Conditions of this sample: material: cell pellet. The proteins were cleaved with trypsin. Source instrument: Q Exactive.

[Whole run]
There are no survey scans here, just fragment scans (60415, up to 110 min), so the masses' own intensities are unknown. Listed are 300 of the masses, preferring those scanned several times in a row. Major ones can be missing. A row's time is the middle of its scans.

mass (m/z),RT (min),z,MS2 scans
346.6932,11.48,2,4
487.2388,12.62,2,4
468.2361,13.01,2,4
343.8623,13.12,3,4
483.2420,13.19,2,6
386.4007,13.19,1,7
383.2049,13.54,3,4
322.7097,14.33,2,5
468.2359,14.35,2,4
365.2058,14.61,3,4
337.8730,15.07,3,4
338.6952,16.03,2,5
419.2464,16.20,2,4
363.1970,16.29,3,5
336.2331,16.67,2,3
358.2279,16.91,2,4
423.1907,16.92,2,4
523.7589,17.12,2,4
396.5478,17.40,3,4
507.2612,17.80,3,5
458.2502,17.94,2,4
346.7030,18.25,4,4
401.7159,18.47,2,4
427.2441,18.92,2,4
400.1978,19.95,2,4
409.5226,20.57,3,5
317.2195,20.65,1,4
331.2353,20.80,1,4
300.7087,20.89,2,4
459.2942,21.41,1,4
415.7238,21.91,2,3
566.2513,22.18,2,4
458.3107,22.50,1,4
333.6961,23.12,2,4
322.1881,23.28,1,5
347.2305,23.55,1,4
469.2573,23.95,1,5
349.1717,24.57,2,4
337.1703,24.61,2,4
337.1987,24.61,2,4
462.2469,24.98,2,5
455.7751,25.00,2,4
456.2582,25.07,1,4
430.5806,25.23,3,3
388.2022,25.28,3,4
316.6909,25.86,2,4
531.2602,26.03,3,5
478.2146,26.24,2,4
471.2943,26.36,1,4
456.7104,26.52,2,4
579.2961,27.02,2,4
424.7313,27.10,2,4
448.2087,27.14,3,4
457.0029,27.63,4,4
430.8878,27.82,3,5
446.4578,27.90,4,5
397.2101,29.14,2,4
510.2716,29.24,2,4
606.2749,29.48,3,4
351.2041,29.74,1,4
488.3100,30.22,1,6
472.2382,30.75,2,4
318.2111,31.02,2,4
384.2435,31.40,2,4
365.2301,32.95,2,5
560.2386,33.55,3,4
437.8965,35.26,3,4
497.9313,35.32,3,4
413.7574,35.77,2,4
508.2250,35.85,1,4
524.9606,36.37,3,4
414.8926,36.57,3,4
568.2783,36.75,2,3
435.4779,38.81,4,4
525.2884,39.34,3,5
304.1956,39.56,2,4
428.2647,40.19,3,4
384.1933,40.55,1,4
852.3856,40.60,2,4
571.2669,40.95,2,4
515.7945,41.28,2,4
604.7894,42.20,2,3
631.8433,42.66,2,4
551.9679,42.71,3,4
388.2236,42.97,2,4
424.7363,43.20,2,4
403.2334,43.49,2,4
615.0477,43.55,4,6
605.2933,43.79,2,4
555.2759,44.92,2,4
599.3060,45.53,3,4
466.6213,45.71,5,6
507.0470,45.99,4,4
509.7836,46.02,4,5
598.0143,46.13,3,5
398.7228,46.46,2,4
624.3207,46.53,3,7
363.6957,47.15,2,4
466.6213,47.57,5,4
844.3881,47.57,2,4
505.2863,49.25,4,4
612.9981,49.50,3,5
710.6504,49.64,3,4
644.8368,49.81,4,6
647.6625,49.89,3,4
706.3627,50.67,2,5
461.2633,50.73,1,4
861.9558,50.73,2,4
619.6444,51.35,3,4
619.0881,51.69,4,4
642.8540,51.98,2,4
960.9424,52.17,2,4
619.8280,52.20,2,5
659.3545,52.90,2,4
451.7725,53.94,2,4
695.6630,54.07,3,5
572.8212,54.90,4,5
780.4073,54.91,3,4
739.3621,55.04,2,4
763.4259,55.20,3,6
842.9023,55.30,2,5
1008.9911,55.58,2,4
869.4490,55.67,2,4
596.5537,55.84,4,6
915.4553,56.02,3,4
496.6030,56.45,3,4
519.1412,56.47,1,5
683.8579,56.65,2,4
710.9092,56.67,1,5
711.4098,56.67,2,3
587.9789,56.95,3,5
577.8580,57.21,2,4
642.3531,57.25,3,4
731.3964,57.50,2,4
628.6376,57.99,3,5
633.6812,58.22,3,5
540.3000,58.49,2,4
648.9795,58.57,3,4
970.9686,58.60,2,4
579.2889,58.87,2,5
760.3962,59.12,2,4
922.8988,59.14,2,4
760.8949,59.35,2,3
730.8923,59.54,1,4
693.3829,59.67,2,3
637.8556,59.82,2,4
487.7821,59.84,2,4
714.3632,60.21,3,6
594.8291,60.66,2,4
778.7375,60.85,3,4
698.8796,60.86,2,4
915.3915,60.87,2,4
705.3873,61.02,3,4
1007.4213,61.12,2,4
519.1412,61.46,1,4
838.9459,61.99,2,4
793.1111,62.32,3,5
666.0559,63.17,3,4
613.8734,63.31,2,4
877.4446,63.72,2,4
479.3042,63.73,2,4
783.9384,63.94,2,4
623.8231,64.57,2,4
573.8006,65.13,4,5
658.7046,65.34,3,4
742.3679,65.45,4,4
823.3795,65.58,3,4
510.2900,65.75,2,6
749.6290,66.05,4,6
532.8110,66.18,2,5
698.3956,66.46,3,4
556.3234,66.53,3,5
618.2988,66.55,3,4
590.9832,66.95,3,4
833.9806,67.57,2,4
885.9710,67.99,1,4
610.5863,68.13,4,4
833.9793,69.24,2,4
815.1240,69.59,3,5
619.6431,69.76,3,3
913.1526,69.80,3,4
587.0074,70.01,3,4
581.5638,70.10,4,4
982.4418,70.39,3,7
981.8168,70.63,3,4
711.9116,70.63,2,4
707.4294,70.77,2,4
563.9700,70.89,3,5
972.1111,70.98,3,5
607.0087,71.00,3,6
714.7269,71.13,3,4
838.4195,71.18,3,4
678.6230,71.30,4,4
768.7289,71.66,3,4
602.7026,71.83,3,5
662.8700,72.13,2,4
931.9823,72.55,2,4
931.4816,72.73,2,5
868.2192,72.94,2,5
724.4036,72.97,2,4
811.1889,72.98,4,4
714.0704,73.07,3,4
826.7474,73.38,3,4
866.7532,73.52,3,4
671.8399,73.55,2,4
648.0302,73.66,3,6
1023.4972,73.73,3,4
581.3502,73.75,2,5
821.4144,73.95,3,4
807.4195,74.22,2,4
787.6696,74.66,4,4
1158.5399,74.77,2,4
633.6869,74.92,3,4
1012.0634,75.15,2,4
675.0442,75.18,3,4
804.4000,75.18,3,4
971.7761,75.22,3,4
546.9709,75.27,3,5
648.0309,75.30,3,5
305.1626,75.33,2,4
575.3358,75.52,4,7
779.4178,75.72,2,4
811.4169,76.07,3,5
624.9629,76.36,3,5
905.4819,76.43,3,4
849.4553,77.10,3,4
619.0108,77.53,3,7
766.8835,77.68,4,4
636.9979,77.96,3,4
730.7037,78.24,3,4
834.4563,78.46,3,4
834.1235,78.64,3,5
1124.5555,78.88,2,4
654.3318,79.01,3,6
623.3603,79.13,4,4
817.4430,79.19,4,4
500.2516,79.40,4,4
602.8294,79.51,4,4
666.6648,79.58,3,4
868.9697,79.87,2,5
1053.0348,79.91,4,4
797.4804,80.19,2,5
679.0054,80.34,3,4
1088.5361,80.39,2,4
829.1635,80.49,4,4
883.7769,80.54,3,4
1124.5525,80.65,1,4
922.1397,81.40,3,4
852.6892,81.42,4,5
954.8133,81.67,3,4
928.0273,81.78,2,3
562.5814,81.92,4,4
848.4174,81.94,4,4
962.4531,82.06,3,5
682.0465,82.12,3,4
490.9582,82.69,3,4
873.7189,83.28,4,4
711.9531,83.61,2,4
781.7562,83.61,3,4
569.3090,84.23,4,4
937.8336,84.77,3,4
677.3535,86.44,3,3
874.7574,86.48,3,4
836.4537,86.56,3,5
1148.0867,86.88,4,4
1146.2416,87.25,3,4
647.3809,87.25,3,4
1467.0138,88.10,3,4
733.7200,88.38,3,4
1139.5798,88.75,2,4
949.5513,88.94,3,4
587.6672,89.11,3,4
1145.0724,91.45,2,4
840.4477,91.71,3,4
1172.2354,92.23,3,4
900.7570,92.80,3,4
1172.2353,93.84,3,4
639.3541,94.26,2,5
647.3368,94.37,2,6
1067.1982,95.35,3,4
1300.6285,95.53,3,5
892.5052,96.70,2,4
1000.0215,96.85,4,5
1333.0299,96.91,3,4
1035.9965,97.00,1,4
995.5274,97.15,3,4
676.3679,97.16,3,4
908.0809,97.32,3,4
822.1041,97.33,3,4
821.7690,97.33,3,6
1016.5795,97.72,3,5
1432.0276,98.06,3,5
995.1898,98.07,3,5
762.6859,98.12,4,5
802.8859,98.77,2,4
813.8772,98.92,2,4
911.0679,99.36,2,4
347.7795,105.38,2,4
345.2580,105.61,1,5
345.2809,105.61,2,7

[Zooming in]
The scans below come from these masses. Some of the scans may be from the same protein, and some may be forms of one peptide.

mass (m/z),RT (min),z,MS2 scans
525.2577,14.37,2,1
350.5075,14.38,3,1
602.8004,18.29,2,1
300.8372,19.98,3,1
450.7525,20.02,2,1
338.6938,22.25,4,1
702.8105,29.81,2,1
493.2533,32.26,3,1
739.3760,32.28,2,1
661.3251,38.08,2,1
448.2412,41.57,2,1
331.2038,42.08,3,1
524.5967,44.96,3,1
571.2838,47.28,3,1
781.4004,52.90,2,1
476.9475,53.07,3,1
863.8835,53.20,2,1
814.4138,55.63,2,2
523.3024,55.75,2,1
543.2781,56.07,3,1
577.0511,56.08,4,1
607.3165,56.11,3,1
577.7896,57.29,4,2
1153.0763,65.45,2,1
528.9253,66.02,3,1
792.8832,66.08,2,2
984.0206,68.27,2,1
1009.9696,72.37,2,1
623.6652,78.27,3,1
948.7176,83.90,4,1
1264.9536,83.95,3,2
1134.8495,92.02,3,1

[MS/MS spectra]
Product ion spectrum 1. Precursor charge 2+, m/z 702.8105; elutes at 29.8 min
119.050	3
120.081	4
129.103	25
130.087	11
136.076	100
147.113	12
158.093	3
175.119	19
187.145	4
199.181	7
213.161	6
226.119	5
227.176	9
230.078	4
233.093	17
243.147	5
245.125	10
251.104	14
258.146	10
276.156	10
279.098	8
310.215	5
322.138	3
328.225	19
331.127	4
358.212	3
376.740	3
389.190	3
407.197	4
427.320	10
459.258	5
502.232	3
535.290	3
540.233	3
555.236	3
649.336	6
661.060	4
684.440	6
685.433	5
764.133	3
Annotated peaks: 147.113 -> y1; 276.156 -> y2; 407.197 -> y3; 535.290 -> y4; 649.336 -> y5; 279.098 -> b2; 129.103 -> y1-H2O; 130.087 -> y1-NH3; 258.146 -> y2-H2O; 389.190 -> y3-H2O; 251.104 -> a2; 230.078 -> DN internal; 243.147 -> NK internal; 331.127 -> DNT internal; 120.081 -> immonium F; 136.076 -> immonium Y
Call: YDDNTFNKMEK
Est. probability: 99%
Protein: Polysaccharide deacetylase (TPHV1_420004, A0A0B7GW43, Treponema phagedenis)

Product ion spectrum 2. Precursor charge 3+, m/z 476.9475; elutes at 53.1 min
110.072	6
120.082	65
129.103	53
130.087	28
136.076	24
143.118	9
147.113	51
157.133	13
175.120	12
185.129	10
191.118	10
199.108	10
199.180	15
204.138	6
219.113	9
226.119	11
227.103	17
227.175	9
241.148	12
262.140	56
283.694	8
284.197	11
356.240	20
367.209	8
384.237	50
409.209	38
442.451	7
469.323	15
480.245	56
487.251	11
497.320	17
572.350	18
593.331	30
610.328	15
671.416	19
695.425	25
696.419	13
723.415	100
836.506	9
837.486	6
Annotated peaks: 147.113 -> y1; 262.140 -> y2; 409.209 -> y3; 480.245 -> y4; 593.331 -> y5; 384.237 -> b3; 497.320 -> b4; 723.415 -> b6; 836.506 -> b7; 129.103 -> y1-H2O; 130.087 -> y1-NH3; 367.209 -> b3-NH3; 356.240 -> a3; 469.323 -> a4; 695.425 -> a6; 157.133 -> IA-CO internal; 185.129 -> IA internal; 191.118 -> AF-CO internal; 199.108 -> PE-CO internal; 199.180 -> II-CO internal; 219.113 -> AF internal; 227.103 -> PE internal; 227.175 -> II internal; 120.082 -> immonium F
Call: LNRIPEIIAFDK
Est. probability: 99%
Protein: Polysaccharide deacetylase (TPHV1_420004, A0A0B7GW43, Treponema phagedenis)

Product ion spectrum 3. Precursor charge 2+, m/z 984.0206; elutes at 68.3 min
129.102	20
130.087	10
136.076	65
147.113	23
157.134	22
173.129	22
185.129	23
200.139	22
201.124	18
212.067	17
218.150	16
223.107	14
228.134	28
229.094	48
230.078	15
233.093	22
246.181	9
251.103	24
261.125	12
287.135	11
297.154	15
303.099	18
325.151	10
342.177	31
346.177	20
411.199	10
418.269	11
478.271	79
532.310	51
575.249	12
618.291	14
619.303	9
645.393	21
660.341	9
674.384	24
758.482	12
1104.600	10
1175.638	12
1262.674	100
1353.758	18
Annotated peaks: 147.113 -> y1; 246.181 -> y2; 418.269 -> y4; 532.310 -> y5; 645.393 -> y6; 758.482 -> y7; 1104.600 -> y10; 1175.638 -> y11; 1262.674 -> y12; 251.103 -> b2; 129.102 -> y1-H2O; 130.087 -> y1-NH3; 233.093 -> b2-H2O; 346.177 -> b3-H2O; 575.249 -> b5-NH3; 223.107 -> a2; 173.129 -> SI-CO internal; 200.139 -> IN-CO internal; 201.124 -> SI internal; 228.134 -> IN internal; 229.094 -> NN internal; 287.135 -> NTA internal; 342.177 -> INN internal; 136.076 -> immonium Y
Call: YSINNISATMNILNTAVK
Est. probability: 99%
Protein: UDP-glucose 4-epimerase (galE, A0AAE6IVK3, Treponema phagedenis)

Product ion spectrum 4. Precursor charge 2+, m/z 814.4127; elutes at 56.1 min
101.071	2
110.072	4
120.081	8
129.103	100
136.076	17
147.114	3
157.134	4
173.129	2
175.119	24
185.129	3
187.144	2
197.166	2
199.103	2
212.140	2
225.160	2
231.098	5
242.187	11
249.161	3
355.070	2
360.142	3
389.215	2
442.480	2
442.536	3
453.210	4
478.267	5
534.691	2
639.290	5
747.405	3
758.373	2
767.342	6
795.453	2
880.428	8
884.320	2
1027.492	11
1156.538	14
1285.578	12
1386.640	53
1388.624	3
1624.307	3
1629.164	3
Annotated peaks: 175.119 -> y1; 453.210 -> y3; 639.290 -> y4; 767.342 -> y5; 880.428 -> y6; 1027.492 -> y7; 1156.538 -> y8; 1285.578 -> y9; 1386.640 -> y10; 242.187 -> b2; 225.160 -> b2-NH3; 231.098 -> TE internal; 360.142 -> TEE internal; 389.215 -> FLQ internal; 101.071 -> immonium Q; 120.081 -> immonium F; 136.076 -> immonium Y
Call: LKTEEFLQWYDR
Est. probability: 99%
Protein: UDP-glucose 4-epimerase (galE, A0AAE6IVK3, Treponema phagedenis)

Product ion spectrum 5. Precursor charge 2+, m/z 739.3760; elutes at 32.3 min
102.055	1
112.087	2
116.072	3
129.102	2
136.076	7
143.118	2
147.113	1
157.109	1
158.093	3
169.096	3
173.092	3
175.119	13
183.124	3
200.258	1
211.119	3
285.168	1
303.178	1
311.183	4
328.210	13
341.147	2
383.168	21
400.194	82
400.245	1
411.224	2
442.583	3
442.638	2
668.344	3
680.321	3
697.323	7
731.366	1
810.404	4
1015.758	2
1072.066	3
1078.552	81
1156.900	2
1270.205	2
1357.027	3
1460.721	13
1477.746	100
Annotated peaks: 175.119 -> y1; 668.344 -> y6; 1078.552 -> y10; 285.168 -> b3; 400.194 -> b4; 697.323 -> b7; 810.404 -> b8; 157.109 -> y1-H2O; 158.093 -> y1-NH3; 211.119 -> b2-NH3; 383.168 -> b4-NH3; 1477.746 -> prec; 169.096 -> PA internal; 173.092 -> AT internal; 341.147 -> AGDP internal; 411.224 -> PAEL internal; 102.055 -> immonium E; 112.087 -> immonium R-NH3; 136.076 -> immonium Y
Call: RAGDPAELYATSAR
Est. probability: 90%
Protein: UDP-glucose 4-epimerase (galE, A0AAE6IVK3, Treponema phagedenis)

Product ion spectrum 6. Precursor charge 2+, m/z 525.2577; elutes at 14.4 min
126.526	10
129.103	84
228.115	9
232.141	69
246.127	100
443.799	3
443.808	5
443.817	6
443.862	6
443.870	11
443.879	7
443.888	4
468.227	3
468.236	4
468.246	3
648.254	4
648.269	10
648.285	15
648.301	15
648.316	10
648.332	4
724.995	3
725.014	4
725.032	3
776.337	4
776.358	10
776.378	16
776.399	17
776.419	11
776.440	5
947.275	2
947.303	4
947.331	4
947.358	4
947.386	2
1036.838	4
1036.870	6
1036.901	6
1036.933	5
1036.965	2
Annotated peaks: 232.141 -> y2; 648.301 -> y6; 776.399 -> y7; 246.127 -> a2
Call: C(+57.02)IKTEADGR
Est. probability: 90%
Protein: Carbon starvation protein A (FUT82_15170, A0A0B7H067, Treponema phagedenis)

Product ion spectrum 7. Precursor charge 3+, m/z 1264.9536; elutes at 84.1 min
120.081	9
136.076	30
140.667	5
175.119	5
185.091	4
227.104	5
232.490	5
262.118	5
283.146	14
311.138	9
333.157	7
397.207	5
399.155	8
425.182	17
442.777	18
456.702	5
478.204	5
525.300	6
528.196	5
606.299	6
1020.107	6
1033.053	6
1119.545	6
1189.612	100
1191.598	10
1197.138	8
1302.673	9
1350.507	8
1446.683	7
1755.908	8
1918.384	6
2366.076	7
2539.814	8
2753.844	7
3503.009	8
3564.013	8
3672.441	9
Annotated peaks: 175.119 -> y1; 606.299 -> y6; 1189.612 -> y11; 1302.673 -> y12; 1197.138 -> y22 2+; 311.138 -> b2; 425.182 -> b3; 478.204 -> b4-H2O; 283.146 -> a2; 227.104 -> PE internal; 262.118 -> FN internal; 333.157 -> FNA internal; 397.207 -> PGLE internal; 525.300 -> PGLEK internal; 120.081 -> immonium F; 136.076 -> immonium Y
Call: YFNAAGYDPEGDVPGLEKNPQNLLPIIMETAAGMR with an M+1 precursor
Est. probability: 40%
Lower-ranked matches: YFNAAGYDPEGDVPGLEKNPQN(+0.98)LLPIIMETAAGMR - 10%
Protein: UDP-glucose 4-epimerase (galE, A0AAE6IVK3, Treponema phagedenis), if the peptide is right

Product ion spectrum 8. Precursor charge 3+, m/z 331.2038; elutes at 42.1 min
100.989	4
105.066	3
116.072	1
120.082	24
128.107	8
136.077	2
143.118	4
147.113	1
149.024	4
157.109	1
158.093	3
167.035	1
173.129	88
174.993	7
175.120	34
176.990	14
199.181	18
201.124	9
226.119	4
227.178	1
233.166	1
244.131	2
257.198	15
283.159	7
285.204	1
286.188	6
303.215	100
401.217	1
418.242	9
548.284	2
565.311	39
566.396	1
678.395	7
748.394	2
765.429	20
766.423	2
Annotated peaks: 175.120 -> y1; 303.215 -> y2; 418.242 -> y3; 565.311 -> y4; 283.159 -> y4 2+; 678.395 -> y5; 765.429 -> y6; 227.178 -> b2; 157.109 -> y1-H2O; 158.093 -> y1-NH3; 285.204 -> y2-H2O; 286.188 -> y2-NH3; 401.217 -> y3-NH3; 548.284 -> y4-NH3; 199.181 -> a2; 173.129 -> IS-CO internal; 201.124 -> IS internal; 244.131 -> DK internal; 120.082 -> immonium F
Call: LISIFDKR
Est. probability: 99%
Protein: Polysaccharide deacetylase (TPHV1_420004, A0A0B7GW43, Treponema phagedenis)

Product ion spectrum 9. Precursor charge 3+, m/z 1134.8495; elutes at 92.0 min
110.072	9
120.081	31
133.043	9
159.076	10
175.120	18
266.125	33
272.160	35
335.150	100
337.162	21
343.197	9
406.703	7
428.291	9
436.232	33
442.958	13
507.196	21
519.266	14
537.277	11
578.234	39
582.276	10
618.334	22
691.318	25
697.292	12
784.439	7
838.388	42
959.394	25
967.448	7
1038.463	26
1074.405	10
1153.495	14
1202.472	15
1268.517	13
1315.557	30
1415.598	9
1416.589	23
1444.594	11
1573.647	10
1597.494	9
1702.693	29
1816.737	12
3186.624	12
Annotated peaks: 175.120 -> y1; 335.150 -> y2; 507.196 -> y4; 578.234 -> y5; 691.318 -> y6; 838.388 -> y7; 1038.463 -> y9; 1153.495 -> y10; 1268.517 -> y11; 1415.598 -> y12; 266.125 -> b3; 337.162 -> b4; 436.232 -> b5; 537.277 -> b6; 519.266 -> b6-H2O; 618.334 -> b7-H2O; 272.160 -> AVT internal; 110.072 -> immonium H; 120.081 -> immonium F; 133.043 -> immonium C(cam)
Call: AGHAVTVFDNLSSGMLC(+57.02)NLFDDAEFIAGDC(+57.02)R
Est. probability: 99%
Protein: UDP-glucose 4-epimerase (galE, A0AAE6IVK3, Treponema phagedenis)

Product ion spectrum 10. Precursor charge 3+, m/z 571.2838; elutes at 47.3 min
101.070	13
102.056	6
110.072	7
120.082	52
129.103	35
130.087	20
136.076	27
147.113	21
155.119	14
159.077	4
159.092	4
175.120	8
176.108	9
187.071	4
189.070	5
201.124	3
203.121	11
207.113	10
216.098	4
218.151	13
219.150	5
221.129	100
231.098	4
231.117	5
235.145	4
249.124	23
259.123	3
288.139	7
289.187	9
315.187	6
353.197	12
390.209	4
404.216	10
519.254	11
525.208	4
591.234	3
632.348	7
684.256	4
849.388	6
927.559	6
Annotated peaks: 175.120 -> y1; 390.209 -> y3; 519.254 -> y4; 632.348 -> y5; 849.388 -> y7; 235.145 -> a2; 101.070 -> immonium Q; 102.056 -> immonium E; 136.076 -> immonium Y
Call: VYTELVSAGC(+57.02)IESQR
Est. probability: 90%
Protein: GntR family transcriptional regulator (FUT82_10530, A0A0B7GU03, Treponema phagedenis)

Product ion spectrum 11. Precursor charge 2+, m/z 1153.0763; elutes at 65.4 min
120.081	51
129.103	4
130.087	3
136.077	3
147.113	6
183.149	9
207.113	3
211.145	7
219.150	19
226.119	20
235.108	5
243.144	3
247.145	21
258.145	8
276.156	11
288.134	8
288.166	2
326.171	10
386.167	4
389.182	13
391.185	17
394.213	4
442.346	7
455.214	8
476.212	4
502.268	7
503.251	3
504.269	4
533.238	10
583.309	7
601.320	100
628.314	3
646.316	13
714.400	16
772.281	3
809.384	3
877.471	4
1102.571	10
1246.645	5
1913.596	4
Annotated peaks: 147.113 -> y1; 276.156 -> y2; 391.185 -> y3; 504.269 -> y4; 601.320 -> y5; 714.400 -> y6; 877.471 -> y7; 1102.571 -> y9; 1246.645 -> y11; 247.145 -> b2; 394.213 -> b3; 129.103 -> y1-H2O; 130.087 -> y1-NH3; 258.145 -> y2-H2O; 583.309 -> y5-H2O; 219.150 -> a2; 183.149 -> LP-CO internal; 207.113 -> FS-CO internal; 211.145 -> LP internal; 226.119 -> PQ internal; 235.108 -> FS internal; 326.171 -> PID internal; 389.182 -> PQY internal; 455.214 -> PIDE internal; 476.212 -> SPQY internal; 502.268 -> PQYL internal; 120.081 -> immonium F; 136.077 -> immonium Y
Call: FVFSSSAAVYGSPQYLPIDEK
Est. probability: 99%
Protein: UDP-glucose 4-epimerase (galE, A0AAE6IVK3, Treponema phagedenis)

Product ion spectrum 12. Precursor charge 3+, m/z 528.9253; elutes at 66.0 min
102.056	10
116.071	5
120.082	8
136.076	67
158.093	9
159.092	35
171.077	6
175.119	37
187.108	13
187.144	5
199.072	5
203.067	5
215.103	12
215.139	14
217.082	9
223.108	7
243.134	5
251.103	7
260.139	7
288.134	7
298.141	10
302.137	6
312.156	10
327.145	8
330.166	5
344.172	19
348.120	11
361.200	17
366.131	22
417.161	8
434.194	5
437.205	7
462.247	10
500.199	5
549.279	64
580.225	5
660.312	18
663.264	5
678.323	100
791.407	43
Annotated peaks: 175.119 -> y1; 361.200 -> y2; 462.247 -> y3; 549.279 -> y4; 678.323 -> y5; 791.407 -> y6; 251.103 -> b2; 366.131 -> b3; 580.225 -> b5; 158.093 -> y1-NH3; 344.172 -> y2-NH3; 660.312 -> y5-H2O; 348.120 -> b3-H2O; 663.264 -> b6-H2O; 223.108 -> a2; 187.108 -> DV-CO internal; 187.144 -> TL-CO internal; 199.072 -> DT-H2O internal; 203.067 -> SD internal; 215.103 -> DV internal; 215.139 -> TL internal; 217.082 -> DT internal; 243.134 -> IE internal; 260.139 -> TW-CO internal; 288.134 -> TW internal; 302.137 -> SDV internal; 312.156 -> DTL-H2O internal; 330.166 -> DTL internal; 417.161 -> SDVD internal; 102.056 -> immonium E; 136.076 -> immonium Y; 159.092 -> immonium W
Call: YSDVDTLIESTWR
Est. probability: 99%
Protein: UDP-glucose 4-epimerase (galE, A0AAE6IVK3, Treponema phagedenis)

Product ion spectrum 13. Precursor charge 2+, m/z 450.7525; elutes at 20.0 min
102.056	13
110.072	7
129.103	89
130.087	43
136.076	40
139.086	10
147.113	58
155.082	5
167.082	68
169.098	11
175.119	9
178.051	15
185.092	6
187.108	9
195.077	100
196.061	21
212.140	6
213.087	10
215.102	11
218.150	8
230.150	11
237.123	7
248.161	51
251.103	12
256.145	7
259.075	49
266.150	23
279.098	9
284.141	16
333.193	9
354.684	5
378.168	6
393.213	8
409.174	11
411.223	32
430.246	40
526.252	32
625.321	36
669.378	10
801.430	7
Annotated peaks: 147.113 -> y1; 333.193 -> y2; 430.246 -> y3; 801.430 -> y6; 215.102 -> b2; 129.103 -> y1-H2O; 130.087 -> y1-NH3; 669.378 -> y5-NH3; 187.108 -> a2
Call: VDQKPWK
Est. probability: 95%
Protein: Carbon starvation protein A (FUT82_15170, A0A0B7H067, Treponema phagedenis)

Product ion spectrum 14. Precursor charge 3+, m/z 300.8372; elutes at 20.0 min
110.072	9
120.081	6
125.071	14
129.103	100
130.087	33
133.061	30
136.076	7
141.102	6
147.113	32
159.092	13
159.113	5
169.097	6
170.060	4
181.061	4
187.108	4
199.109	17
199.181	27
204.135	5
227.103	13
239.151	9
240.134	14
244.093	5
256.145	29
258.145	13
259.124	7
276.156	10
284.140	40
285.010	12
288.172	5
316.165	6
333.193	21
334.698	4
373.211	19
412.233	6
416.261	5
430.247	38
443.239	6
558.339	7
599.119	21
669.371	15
Same neutral mass as scan 13, at another charge and at about the same time. Shared peaks include that scan's y1, y2 and y3.
Annotated peaks: 147.113 -> y1; 333.193 -> y2; 430.247 -> y3; 558.339 -> y4; 129.103 -> y1-H2O; 130.087 -> y1-NH3; 316.165 -> y2-NH3; 412.233 -> y3-H2O; 669.371 -> y5-NH3; 187.108 -> a2; 159.092 -> immonium W
Call: VDQKPWK
Est. probability: 98%
Protein: Carbon starvation protein A (FUT82_15170, A0A0B7H067, Treponema phagedenis)

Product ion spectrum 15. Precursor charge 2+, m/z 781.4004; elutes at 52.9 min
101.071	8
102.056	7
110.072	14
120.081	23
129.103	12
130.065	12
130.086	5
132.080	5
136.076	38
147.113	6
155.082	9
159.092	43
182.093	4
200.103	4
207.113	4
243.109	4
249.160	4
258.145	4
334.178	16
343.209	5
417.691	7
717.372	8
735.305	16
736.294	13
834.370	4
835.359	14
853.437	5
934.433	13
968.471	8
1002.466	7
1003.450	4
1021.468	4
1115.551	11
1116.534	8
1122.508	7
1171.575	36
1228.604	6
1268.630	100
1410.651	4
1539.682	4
Annotated peaks: 147.113 -> y1; 853.437 -> y7; 968.471 -> y8; 1115.551 -> y9; 1228.604 -> y10; 334.178 -> b3; 129.103 -> y1-H2O; 130.086 -> y1-NH3; 102.056 -> immonium E; 120.081 -> immonium F; 136.076 -> immonium Y
Call: IGYLFDTSEFNKK
Est. probability: 90%
Protein: Polysaccharide deacetylase (TPHV1_420004, A0A0B7GW43, Treponema phagedenis)

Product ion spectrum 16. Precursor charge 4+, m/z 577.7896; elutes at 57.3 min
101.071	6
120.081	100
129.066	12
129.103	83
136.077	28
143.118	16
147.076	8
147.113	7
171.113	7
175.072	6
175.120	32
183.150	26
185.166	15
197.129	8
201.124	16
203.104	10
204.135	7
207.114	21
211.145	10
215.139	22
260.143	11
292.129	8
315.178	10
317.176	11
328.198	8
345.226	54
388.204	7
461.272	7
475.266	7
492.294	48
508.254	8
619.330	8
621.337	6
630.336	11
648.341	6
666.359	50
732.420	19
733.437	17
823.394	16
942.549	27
Annotated peaks: 175.120 -> y1; 345.226 -> y3; 492.294 -> y4; 666.359 -> y6; 260.143 -> b2; 388.204 -> b3; 328.198 -> y3-NH3; 475.266 -> y4-NH3; 143.118 -> GL-CO internal; 147.076 -> SS-CO internal; 171.113 -> GL internal; 175.072 -> SS internal; 201.124 -> IS internal; 292.129 -> SFG internal; 101.071 -> immonium Q; 120.081 -> immonium F; 136.077 -> immonium Y
Call: MKQEYSDFKDISGLSSFGIR
Est. probability: 90%
Protein: Polysaccharide deacetylase (TPHV1_420004, A0A0B7GW43, Treponema phagedenis)

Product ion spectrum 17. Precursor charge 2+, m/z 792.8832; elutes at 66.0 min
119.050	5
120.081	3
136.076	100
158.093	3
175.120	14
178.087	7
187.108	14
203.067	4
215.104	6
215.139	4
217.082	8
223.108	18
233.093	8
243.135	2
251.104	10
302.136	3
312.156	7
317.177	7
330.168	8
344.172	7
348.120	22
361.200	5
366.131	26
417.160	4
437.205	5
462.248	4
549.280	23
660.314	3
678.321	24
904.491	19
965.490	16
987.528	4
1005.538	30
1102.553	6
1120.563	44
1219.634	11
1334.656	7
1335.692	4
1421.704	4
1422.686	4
The same neutral mass as scan 12, at another charge and at about the same time. Shared peaks include scan 12's b2, b3, y1, y2, y3, y4 and y5.
Annotated peaks: 175.120 -> y1; 361.200 -> y2; 462.248 -> y3; 549.280 -> y4; 678.321 -> y5; 904.491 -> y7; 1005.538 -> y8; 1120.563 -> y9; 1219.634 -> y10; 1334.656 -> y11; 1421.704 -> y12; 251.104 -> b2; 366.131 -> b3; 158.093 -> y1-NH3; 344.172 -> y2-NH3; 660.314 -> y5-H2O; 987.528 -> y8-H2O; 1102.553 -> y9-H2O; 233.093 -> b2-H2O; 348.120 -> b3-H2O; 223.108 -> a2; 187.108 -> DV-CO internal; 203.067 -> SD internal; 215.104 -> DV internal; 215.139 -> TL internal; 217.082 -> DT internal; 243.135 -> IE internal; 302.136 -> SDV internal; 312.156 -> DTL-H2O internal; 330.168 -> DTL internal; 417.160 -> SDVD internal; 136.076 -> immonium Y
Call: YSDVDTLIESTWR
Est. probability: 99%
Protein: UDP-glucose 4-epimerase (galE, A0AAE6IVK3, Treponema phagedenis)

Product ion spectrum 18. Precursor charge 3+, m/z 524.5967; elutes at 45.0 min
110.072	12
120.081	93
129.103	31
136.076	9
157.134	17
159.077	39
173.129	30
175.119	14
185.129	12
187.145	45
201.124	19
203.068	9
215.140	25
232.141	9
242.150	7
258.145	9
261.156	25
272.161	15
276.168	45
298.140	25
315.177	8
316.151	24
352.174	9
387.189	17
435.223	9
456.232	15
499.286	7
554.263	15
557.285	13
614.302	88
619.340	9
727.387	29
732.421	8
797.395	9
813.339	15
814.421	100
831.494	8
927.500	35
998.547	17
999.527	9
Annotated peaks: 175.119 -> y1; 276.168 -> y2; 554.263 -> y4; 813.339 -> y7; 258.145 -> b2; 499.286 -> b4; 120.081 -> immonium F; 136.076 -> immonium Y
Call: KELQIFGSDYDTR
Est. probability: 99%
Protein: UDP-glucose 4-epimerase (galE, A0AAE6IVK3, Treponema phagedenis)
Likely co-fragmented peptide: TGVDSLAISIGTSHGR, charge 3, m/z 524.28; its peaks: 159.077 -> b2; 232.141 -> y2; 456.232 -> y4; 614.302 -> y6; 727.387 -> y7; 814.421 -> y8; 927.500 -> y9

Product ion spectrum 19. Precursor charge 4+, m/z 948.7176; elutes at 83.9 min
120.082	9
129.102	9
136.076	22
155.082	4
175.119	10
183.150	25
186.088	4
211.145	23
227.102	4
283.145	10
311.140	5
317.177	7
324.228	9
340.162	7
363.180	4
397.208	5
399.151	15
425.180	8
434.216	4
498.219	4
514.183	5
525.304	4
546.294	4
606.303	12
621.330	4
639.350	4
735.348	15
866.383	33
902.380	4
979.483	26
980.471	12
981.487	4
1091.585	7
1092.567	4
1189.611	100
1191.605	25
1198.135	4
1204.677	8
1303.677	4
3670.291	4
Annotated peaks: 175.119 -> y1; 363.180 -> y3; 434.216 -> y4; 606.303 -> y6; 735.348 -> y7; 866.383 -> y8; 979.483 -> y9; 1092.567 -> y10; 1189.611 -> y11; 311.140 -> b2; 425.180 -> b3; 902.380 -> b8; 283.145 -> a2; 155.082 -> PG internal; 183.150 -> LP-CO internal; 186.088 -> NA internal; 211.145 -> LP internal; 227.102 -> PE internal; 324.228 -> LLP internal; 340.162 -> NPQ internal; 397.208 -> PGLE internal; 399.151 -> DPEG internal; 498.219 -> PEGDV internal; 525.304 -> PGLEK internal; 639.350 -> PGLEKN internal; 120.082 -> immonium F; 136.076 -> immonium Y
Call: YFNAAGYDPEGDVPGLEKNPQNLLPIIMETAAGMR
Est. probability: 90%
Protein: UDP-glucose 4-epimerase (galE, A0AAE6IVK3, Treponema phagedenis)

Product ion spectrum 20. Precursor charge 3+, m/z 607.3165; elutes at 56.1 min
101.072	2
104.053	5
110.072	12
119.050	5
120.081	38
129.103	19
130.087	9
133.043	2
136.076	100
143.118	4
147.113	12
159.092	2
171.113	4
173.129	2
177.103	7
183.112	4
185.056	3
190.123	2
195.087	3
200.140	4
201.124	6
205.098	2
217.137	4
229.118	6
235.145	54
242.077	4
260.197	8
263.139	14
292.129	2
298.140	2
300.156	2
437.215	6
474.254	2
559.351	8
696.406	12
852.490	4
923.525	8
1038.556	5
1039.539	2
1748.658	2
Annotated peaks: 147.113 -> y1; 260.197 -> y2; 559.351 -> y5; 696.406 -> y6; 852.490 -> y8; 923.525 -> y9; 1038.556 -> y10; 263.139 -> b2; 129.103 -> y1-H2O; 130.087 -> y1-NH3; 235.145 -> a2; 143.118 -> GI-CO internal; 171.113 -> GI internal; 177.103 -> GF-CO internal; 195.087 -> HG internal; 201.124 -> LD-CO internal; 205.098 -> GF internal; 229.118 -> LD internal; 292.129 -> SGF internal; 300.156 -> GIE internal; 437.215 -> HGIE internal; 110.072 -> immonium H; 120.081 -> immonium F; 136.076 -> immonium Y
Call: YVLDSGFDAGVHGIEIK
Est. probability: 99%
Protein: Polysaccharide deacetylase (TPHV1_420004, A0A0B7GW43, Treponema phagedenis)

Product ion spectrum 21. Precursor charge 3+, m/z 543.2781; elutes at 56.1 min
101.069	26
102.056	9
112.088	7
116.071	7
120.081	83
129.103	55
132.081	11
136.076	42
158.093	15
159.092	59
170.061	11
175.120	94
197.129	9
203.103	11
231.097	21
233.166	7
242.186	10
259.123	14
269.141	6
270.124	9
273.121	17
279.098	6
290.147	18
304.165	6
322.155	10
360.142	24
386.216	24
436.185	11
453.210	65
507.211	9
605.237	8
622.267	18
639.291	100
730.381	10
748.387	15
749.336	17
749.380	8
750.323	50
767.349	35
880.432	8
The same neutral mass as scan 4, in a different charge state and at about the same time. Recurring here: that scan's b2, y1, y3, y4, y5 and y6.
Annotated peaks: 175.120 -> y1; 290.147 -> y2; 453.210 -> y3; 639.291 -> y4; 767.349 -> y5; 880.432 -> y6; 242.186 -> b2; 748.387 -> b6; 158.093 -> y1-NH3; 273.121 -> y2-NH3; 436.185 -> y3-NH3; 622.267 -> y4-NH3; 749.336 -> y5-H2O; 750.323 -> y5-NH3; 730.381 -> b6-H2O; 203.103 -> TE-CO internal; 231.097 -> TE internal; 279.098 -> YD internal; 360.142 -> TEE internal; 507.211 -> TEEF internal; 102.056 -> immonium E; 112.088 -> immonium R-NH3; 120.081 -> immonium F; 136.076 -> immonium Y; 159.092 -> immonium W
Call: LKTEEFLQWYDR
Est. probability: 98%
Protein: UDP-glucose 4-epimerase (galE, A0AAE6IVK3, Treponema phagedenis)

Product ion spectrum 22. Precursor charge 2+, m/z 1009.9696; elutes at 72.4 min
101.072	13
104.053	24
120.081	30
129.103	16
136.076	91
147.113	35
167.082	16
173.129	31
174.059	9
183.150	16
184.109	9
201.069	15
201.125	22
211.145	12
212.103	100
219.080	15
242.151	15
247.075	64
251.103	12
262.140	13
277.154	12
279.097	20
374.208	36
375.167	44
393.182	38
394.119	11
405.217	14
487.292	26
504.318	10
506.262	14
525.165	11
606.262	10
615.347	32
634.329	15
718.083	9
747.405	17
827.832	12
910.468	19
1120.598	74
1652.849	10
Annotated peaks: 147.113 -> y1; 262.140 -> y2; 393.182 -> y3; 506.262 -> y4; 634.329 -> y5; 747.405 -> y6; 910.468 -> y7; 1120.598 -> y9; 247.075 -> b2; 525.165 -> b4; 129.103 -> y1-H2O; 375.167 -> y3-H2O; 219.080 -> a2; 183.150 -> PI-CO internal; 184.109 -> PN-CO internal; 211.145 -> PI internal; 212.103 -> PN internal; 242.151 -> LQ internal; 251.103 -> DY-CO internal; 277.154 -> IY internal; 279.097 -> DY internal; 374.208 -> YPI internal; 487.292 -> PIYL internal; 615.347 -> PIYLQ internal; 101.072 -> immonium Q; 104.053 -> immonium M; 136.076 -> immonium Y
Call: MDYDPNYPIYLQIMDK
Est. probability: 99%
Protein: GntR family transcriptional regulator (FUT82_10530, A0A0B7GU03, Treponema phagedenis)

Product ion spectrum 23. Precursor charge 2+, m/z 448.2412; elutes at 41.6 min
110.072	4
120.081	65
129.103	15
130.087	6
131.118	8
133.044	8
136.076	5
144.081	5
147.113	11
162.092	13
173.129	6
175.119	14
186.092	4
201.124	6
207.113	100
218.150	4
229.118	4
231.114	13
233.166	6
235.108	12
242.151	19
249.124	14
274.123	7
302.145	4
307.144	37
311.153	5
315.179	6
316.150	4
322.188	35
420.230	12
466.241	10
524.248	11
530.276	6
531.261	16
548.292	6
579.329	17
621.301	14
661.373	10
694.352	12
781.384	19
Annotated peaks: 147.113 -> y1; 307.144 -> y2; 420.230 -> y3; 548.292 -> y4; 661.373 -> y5; 235.108 -> b2; 129.103 -> y1-H2O; 130.087 -> y1-NH3; 530.276 -> y4-H2O; 531.261 -> y4-NH3; 207.113 -> a2; 242.151 -> IQ internal; 274.123 -> LC(+57.02) internal; 120.081 -> immonium F; 133.044 -> immonium C(cam)
Call: SFIQLC(+57.02)K
Est. probability: 99%
Protein: Polysaccharide deacetylase (TPHV1_420004, A0A0B7GW43, Treponema phagedenis)
Likely co-fragmented peptide: ISDIFSGR, charge 2, m/z 447.74; its peaks: 175.119 -> y1; 201.124 -> b2; 316.150 -> b3; 466.241 -> y4; 579.329 -> y5; 694.352 -> y6; 781.384 -> y7

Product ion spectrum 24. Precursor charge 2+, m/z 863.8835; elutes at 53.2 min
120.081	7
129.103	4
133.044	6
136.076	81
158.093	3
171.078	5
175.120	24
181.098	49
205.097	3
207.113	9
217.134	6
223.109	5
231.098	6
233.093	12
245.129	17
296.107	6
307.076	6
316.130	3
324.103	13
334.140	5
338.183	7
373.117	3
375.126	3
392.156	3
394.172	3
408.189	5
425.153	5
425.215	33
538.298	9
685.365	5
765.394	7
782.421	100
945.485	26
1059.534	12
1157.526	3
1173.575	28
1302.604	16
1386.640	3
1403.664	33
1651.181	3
Annotated peaks: 175.120 -> y1; 338.183 -> y2; 425.215 -> y3; 538.298 -> y4; 685.365 -> y5; 782.421 -> y6; 945.485 -> y7; 1059.534 -> y8; 1173.575 -> y9; 1302.604 -> y10; 1403.664 -> y11; 324.103 -> b2; 425.153 -> b3; 158.093 -> y1-NH3; 408.189 -> y3-NH3; 765.394 -> y6-NH3; 1386.640 -> y11-NH3; 296.107 -> a2; 217.134 -> PF-CO internal; 231.098 -> TE internal; 245.129 -> PF internal; 392.156 -> NNY internal; 120.081 -> immonium F; 133.044 -> immonium C(cam); 136.076 -> immonium Y
Call: YC(+57.02)TENNYPFISYR
Est. probability: 99%
Protein: Polysaccharide deacetylase (TPHV1_420004, A0A0B7GW43, Treponema phagedenis)

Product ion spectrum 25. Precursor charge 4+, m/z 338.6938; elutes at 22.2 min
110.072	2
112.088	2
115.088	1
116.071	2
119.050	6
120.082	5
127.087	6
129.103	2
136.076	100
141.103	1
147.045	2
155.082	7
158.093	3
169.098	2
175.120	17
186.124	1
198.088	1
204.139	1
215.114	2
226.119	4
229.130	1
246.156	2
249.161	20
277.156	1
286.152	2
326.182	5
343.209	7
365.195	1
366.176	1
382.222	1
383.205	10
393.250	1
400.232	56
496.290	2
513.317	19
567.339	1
Annotated peaks: no ion series assigned
Call: no reliable match

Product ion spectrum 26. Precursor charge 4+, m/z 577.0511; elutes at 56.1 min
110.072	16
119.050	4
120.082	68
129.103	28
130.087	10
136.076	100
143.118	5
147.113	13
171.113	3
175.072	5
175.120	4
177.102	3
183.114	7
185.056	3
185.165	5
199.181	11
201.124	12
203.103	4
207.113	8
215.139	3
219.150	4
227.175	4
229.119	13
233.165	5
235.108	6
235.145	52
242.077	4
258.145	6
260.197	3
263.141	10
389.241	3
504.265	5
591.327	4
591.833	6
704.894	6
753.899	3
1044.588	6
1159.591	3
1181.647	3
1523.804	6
Against scan 20, the neutral mass is about 485.25 Da heavier. Shared peaks include scan 20's b2 and y1. Shifted by that mass: scan 20's y5 to 1044.588 (y9 here), y6 to 1181.647 (y10 here), y10 to 1523.804 (y14 here).
Annotated peaks: 147.113 -> y1; 389.241 -> y3; 504.265 -> y4; 1044.588 -> y9; 1181.647 -> y10; 591.327 -> y10 2+; 704.894 -> y13 2+; 1523.804 -> y14; 263.141 -> b2; 129.103 -> y1-H2O; 130.087 -> y1-NH3; 258.145 -> y2-H2O; 753.899 -> y14-NH3 2+; 235.145 -> a2; 143.118 -> GI-CO internal; 171.113 -> GI internal; 201.124 -> LD-CO internal; 229.119 -> LD internal; 110.072 -> immonium H; 120.082 -> immonium F; 136.076 -> immonium Y
Call: YVLDSGFDAGVHGIEIKDIEK
Est. probability: 90%
Protein: Polysaccharide deacetylase (TPHV1_420004, A0A0B7GW43, Treponema phagedenis)

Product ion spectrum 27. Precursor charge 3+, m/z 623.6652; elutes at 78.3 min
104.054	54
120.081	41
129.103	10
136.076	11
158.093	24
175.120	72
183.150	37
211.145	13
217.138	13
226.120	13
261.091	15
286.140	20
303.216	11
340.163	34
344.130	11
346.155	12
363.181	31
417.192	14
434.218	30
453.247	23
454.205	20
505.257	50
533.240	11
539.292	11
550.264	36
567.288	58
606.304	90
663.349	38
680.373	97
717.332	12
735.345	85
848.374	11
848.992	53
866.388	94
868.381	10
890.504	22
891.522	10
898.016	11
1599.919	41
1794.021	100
Compared with scan 19, this peptide measures about 1922.87 Da lighter. Recurring here: that scan's y1, y3, y4, y6, y7 and y8.
Annotated peaks: 175.120 -> y1; 363.181 -> y3; 434.218 -> y4; 505.257 -> y5; 606.304 -> y6; 735.345 -> y7; 866.388 -> y8; 340.163 -> b3; 454.205 -> b4; 567.288 -> b5; 680.373 -> b6; 890.504 -> b8; 158.093 -> y1-NH3; 346.155 -> y3-NH3; 417.192 -> y4-NH3; 717.332 -> y7-H2O; 848.374 -> y8-H2O; 550.264 -> b5-NH3; 663.349 -> b6-NH3; 539.292 -> a5; 183.150 -> LP-CO internal; 211.145 -> LP internal; 226.120 -> PQ internal; 261.091 -> ME internal; 453.247 -> PQNL internal; 104.054 -> immonium M
Call: NPQNLLPIIMETAAGMR
Est. probability: 99%
Protein: UDP-glucose 4-epimerase (galE, A0AAE6IVK3, Treponema phagedenis)

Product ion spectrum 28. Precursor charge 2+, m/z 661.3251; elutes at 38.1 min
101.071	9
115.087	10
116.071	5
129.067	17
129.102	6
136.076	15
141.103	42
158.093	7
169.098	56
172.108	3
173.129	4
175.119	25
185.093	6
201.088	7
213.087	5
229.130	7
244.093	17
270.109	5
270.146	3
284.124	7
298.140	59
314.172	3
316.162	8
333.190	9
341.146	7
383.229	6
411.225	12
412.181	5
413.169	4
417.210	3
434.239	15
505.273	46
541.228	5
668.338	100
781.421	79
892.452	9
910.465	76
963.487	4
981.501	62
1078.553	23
Compared with scan 5, the neutral mass is about 156.10 Da lighter. Recurring here: scan 5's y1, y6 and y10. Moved by the same mass: that scan's b3 to 129.067 (b2 here), b4 to 244.093 (b3 here), b7 to 541.228 (b6 here).
Annotated peaks: 175.119 -> y1; 333.190 -> y3; 434.239 -> y4; 505.273 -> y5; 668.338 -> y6; 781.421 -> y7; 910.465 -> y8; 981.501 -> y9; 1078.553 -> y10; 129.067 -> b2; 244.093 -> b3; 341.146 -> b4; 412.181 -> b5; 541.228 -> b6; 158.093 -> y1-NH3; 229.130 -> y2-NH3; 316.162 -> y3-NH3; 417.210 -> y4-NH3; 892.452 -> y8-H2O; 963.487 -> y9-H2O; 101.071 -> a2; 141.103 -> PA-CO internal; 169.098 -> PA internal; 185.093 -> DP-CO internal; 201.088 -> AE internal; 213.087 -> DP internal; 270.109 -> GDP internal; 284.124 -> DPA internal; 298.140 -> PAE internal; 314.172 -> AEL internal; 411.225 -> PAEL internal; 413.169 -> DPAE internal; 136.076 -> immonium Y
Call: AGDPAELYATSAR
Est. probability: 99%
Protein: UDP-glucose 4-epimerase (galE, A0AAE6IVK3, Treponema phagedenis)

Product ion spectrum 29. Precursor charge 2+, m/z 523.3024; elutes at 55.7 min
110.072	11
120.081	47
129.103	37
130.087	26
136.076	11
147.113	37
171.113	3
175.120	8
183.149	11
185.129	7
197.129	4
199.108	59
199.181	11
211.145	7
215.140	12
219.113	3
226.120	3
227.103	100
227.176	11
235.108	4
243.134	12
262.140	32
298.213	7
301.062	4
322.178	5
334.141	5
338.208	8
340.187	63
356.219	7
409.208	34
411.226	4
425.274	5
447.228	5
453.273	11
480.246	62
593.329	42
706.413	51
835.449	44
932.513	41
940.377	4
Relative to scan 2, this peptide measures about 383.23 Da lighter. Shared peaks include that scan's y1, y2, y3, y4 and y5. Moved by the same mass: scan 2's b6 to 340.187 (b3 here), b7 to 453.273 (b4 here).
Annotated peaks: 147.113 -> y1; 262.140 -> y2; 409.208 -> y3; 480.246 -> y4; 593.329 -> y5; 706.413 -> y6; 835.449 -> y7; 932.513 -> y8; 211.145 -> b2; 340.187 -> b3; 453.273 -> b4; 129.103 -> y1-H2O; 130.087 -> y1-NH3; 322.178 -> b3-H2O; 183.149 -> a2; 425.274 -> a4; 185.129 -> IA internal; 199.108 -> PE-CO internal; 199.181 -> II-CO internal; 215.140 -> EI-CO internal; 219.113 -> AF internal; 227.103 -> PE internal; 227.176 -> II internal; 243.134 -> EI internal; 298.213 -> IIA internal; 334.141 -> AFD internal; 338.208 -> EII-H2O internal; 356.219 -> EII internal; 120.081 -> immonium F
Call: IPEIIAFDK
Est. probability: 99%
Protein: Polysaccharide deacetylase (TPHV1_420004, A0A0B7GW43, Treponema phagedenis)

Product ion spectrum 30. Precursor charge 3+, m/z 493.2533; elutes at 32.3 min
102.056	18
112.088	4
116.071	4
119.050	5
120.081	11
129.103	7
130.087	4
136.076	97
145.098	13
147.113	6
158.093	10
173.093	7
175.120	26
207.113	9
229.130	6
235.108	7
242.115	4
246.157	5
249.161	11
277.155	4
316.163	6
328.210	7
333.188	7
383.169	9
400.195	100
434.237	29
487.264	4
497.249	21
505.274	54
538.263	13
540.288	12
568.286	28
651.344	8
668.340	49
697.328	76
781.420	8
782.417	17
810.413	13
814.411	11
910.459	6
Same neutral mass as scan 5, in a different charge state and at about the same time. Recurring here: that scan's b4, b7, b8, y1 and y6.
Annotated peaks: 175.120 -> y1; 246.157 -> y2; 333.188 -> y3; 434.237 -> y4; 505.274 -> y5; 668.340 -> y6; 781.420 -> y7; 910.459 -> y8; 400.195 -> b4; 497.249 -> b5; 568.286 -> b6; 697.328 -> b7; 810.413 -> b8; 158.093 -> y1-NH3; 229.130 -> y2-NH3; 316.163 -> y3-NH3; 487.264 -> y5-H2O; 383.169 -> b4-NH3; 540.288 -> a6; 782.417 -> a8; 145.098 -> AT-CO internal; 173.093 -> AT internal; 207.113 -> YA-CO internal; 235.108 -> YA internal; 249.161 -> LY-CO internal; 277.155 -> LY internal; 102.056 -> immonium E; 112.088 -> immonium R-NH3; 136.076 -> immonium Y
Call: RAGDPAELYATSAR
Est. probability: 99%
Protein: UDP-glucose 4-epimerase (galE, A0AAE6IVK3, Treponema phagedenis)

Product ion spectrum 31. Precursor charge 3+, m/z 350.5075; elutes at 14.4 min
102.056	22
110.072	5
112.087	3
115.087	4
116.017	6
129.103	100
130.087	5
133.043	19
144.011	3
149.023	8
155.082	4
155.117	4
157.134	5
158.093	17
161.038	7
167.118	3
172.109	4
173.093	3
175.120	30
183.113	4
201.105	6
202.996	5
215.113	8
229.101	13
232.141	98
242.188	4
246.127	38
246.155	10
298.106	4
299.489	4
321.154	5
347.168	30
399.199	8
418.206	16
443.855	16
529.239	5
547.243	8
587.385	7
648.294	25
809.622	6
Annotated peaks: 175.120 -> y1; 232.141 -> y2; 347.168 -> y3; 418.206 -> y4; 547.243 -> y5; 648.294 -> y6; 158.093 -> y1-NH3; 215.113 -> y2-NH3; 529.239 -> y5-H2O; 133.043 -> a1; 246.127 -> a2; 242.188 -> IK internal; 102.056 -> immonium E; 112.087 -> immonium R-NH3
Call: C(+57.02)IKTEADGR
Est. probability: 99%
Protein: Carbon starvation protein A (FUT82_15170, A0A0B7H067, Treponema phagedenis)

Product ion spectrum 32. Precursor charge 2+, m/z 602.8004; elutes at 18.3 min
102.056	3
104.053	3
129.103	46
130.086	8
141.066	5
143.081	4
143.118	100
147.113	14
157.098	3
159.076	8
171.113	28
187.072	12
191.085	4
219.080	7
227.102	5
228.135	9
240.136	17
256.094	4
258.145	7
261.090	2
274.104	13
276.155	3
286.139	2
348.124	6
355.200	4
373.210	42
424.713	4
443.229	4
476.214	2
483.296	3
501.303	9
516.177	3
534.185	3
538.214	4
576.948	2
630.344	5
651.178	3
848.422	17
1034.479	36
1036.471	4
Annotated peaks: 147.113 -> y1; 276.155 -> y2; 373.210 -> y3; 501.303 -> y4; 630.344 -> y5; 848.422 -> y7; 424.713 -> y7 2+; 1034.479 -> y9; 171.113 -> b2; 228.135 -> b3; 129.103 -> y1-H2O; 130.086 -> y1-NH3; 258.145 -> y2-H2O; 355.200 -> y3-H2O; 483.296 -> y4-H2O; 143.118 -> a2; 157.098 -> VG internal; 159.076 -> GE-CO internal; 187.072 -> GE internal; 191.085 -> SM-CO internal; 219.080 -> SM internal; 227.102 -> PE internal; 256.094 -> GES-H2O internal; 261.090 -> ME internal; 274.104 -> GES internal; 286.139 -> VGE internal; 348.124 -> ESM internal; 102.056 -> immonium E; 104.053 -> immonium M
Call: AVGESMEKPEK
Est. probability: 99%
Protein: UDP-glucose 4-epimerase (galE, A0AAE6IVK3, Treponema phagedenis)

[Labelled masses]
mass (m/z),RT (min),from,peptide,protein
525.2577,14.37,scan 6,C(+57.02)IKTEADGR,Carbon starvation protein A (A0A0B7H067)
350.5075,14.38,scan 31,C(+57.02)IKTEADGR,Carbon starvation protein A (A0A0B7H067)
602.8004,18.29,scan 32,AVGESMEKPEK,galE
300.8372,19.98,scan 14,VDQKPWK,Carbon starvation protein A (A0A0B7H067)
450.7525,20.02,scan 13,VDQKPWK,Carbon starvation protein A (A0A0B7H067)
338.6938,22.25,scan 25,no label,-
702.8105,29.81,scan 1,YDDNTFNKMEK,Polysaccharide deacetylase (A0A0B7GW43)
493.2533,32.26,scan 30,RAGDPAELYATSAR,galE
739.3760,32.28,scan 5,RAGDPAELYATSAR,galE
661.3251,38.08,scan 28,AGDPAELYATSAR,galE
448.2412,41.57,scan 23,SFIQLC(+57.02)K,Polysaccharide deacetylase (A0A0B7GW43)
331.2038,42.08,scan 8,LISIFDKR,Polysaccharide deacetylase (A0A0B7GW43)
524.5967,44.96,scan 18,KELQIFGSDYDTR,galE
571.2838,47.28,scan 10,VYTELVSAGC(+57.02)IESQR,GntR family transcriptional regulator (A0A0B7GU03)
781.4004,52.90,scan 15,IGYLFDTSEFNKK,Polysaccharide deacetylase (A0A0B7GW43)
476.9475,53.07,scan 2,LNRIPEIIAFDK,Polysaccharide deacetylase (A0A0B7GW43)
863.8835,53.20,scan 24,YC(+57.02)TENNYPFISYR,Polysaccharide deacetylase (A0A0B7GW43)
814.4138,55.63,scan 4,LKTEEFLQWYDR,galE
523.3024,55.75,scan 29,IPEIIAFDK,Polysaccharide deacetylase (A0A0B7GW43)
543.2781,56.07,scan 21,LKTEEFLQWYDR,galE
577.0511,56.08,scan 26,YVLDSGFDAGVHGIEIKDIEK,Polysaccharide deacetylase (A0A0B7GW43)
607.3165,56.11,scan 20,YVLDSGFDAGVHGIEIK,Polysaccharide deacetylase (A0A0B7GW43)
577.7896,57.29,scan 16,MKQEYSDFKDISGLSSFGIR,Polysaccharide deacetylase (A0A0B7GW43)
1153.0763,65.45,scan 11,FVFSSSAAVYGSPQYLPIDEK,galE
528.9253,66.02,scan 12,YSDVDTLIESTWR,galE
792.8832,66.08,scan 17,YSDVDTLIESTWR,galE
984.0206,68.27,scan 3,YSINNISATMNILNTAVK,galE
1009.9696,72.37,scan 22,MDYDPNYPIYLQIMDK,GntR family transcriptional regulator (A0A0B7GU03)
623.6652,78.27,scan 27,NPQNLLPIIMETAAGMR,galE
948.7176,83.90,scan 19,YFNAAGYDPEGDVPGLEKNPQNLLPIIMETAAGMR,galE
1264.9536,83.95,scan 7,YFNAAGYDPEGDVPGLEKNPQNLLPIIMETAAGMR with an M+1 precursor (only a guess),"galE, if the peptide is right"
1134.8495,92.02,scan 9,AGHAVTVFDNLSSGMLC(+57.02)NLFDDAEFIAGDC(+57.02)R,galE

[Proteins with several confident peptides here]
- Scans 1, 2, 8, 15, 16, 20, 23, 24, 26 and 29: 10 peptides of Polysaccharide deacetylase (TPHV1_420004, A0A0B7GW43, Treponema phagedenis). These scans cover residues 31-37, 49-68, 99-139, 145-168 and 247-259 of its 269 residues.
- Scans 3, 4, 5, 9, 11, 12, 17, 18, 19, 21, 27, 28, 30 and 32: 11 peptides of UDP-glucose 4-epimerase (galE, A0AAE6IVK3, Treponema phagedenis). These scans cover residues 23-53, 77-105, 111-131, 145-156, 167-214, 281-294 and 305-317 of its 325 residues. Scan 7 may belong here too.
- Scans 6, 13, 14 and 31: 2 peptides of Carbon starvation protein A (FUT82_15170, A0A0B7H067, Treponema phagedenis). These scans cover residues 257-265 and 354-360 of its 483 residues.
- Scans 10 and 22: 2 peptides of GntR family transcriptional regulator (FUT82_10530, A0A0B7GU03, Treponema phagedenis). These scans cover residues 1-16 and 52-66 of its 119 residues.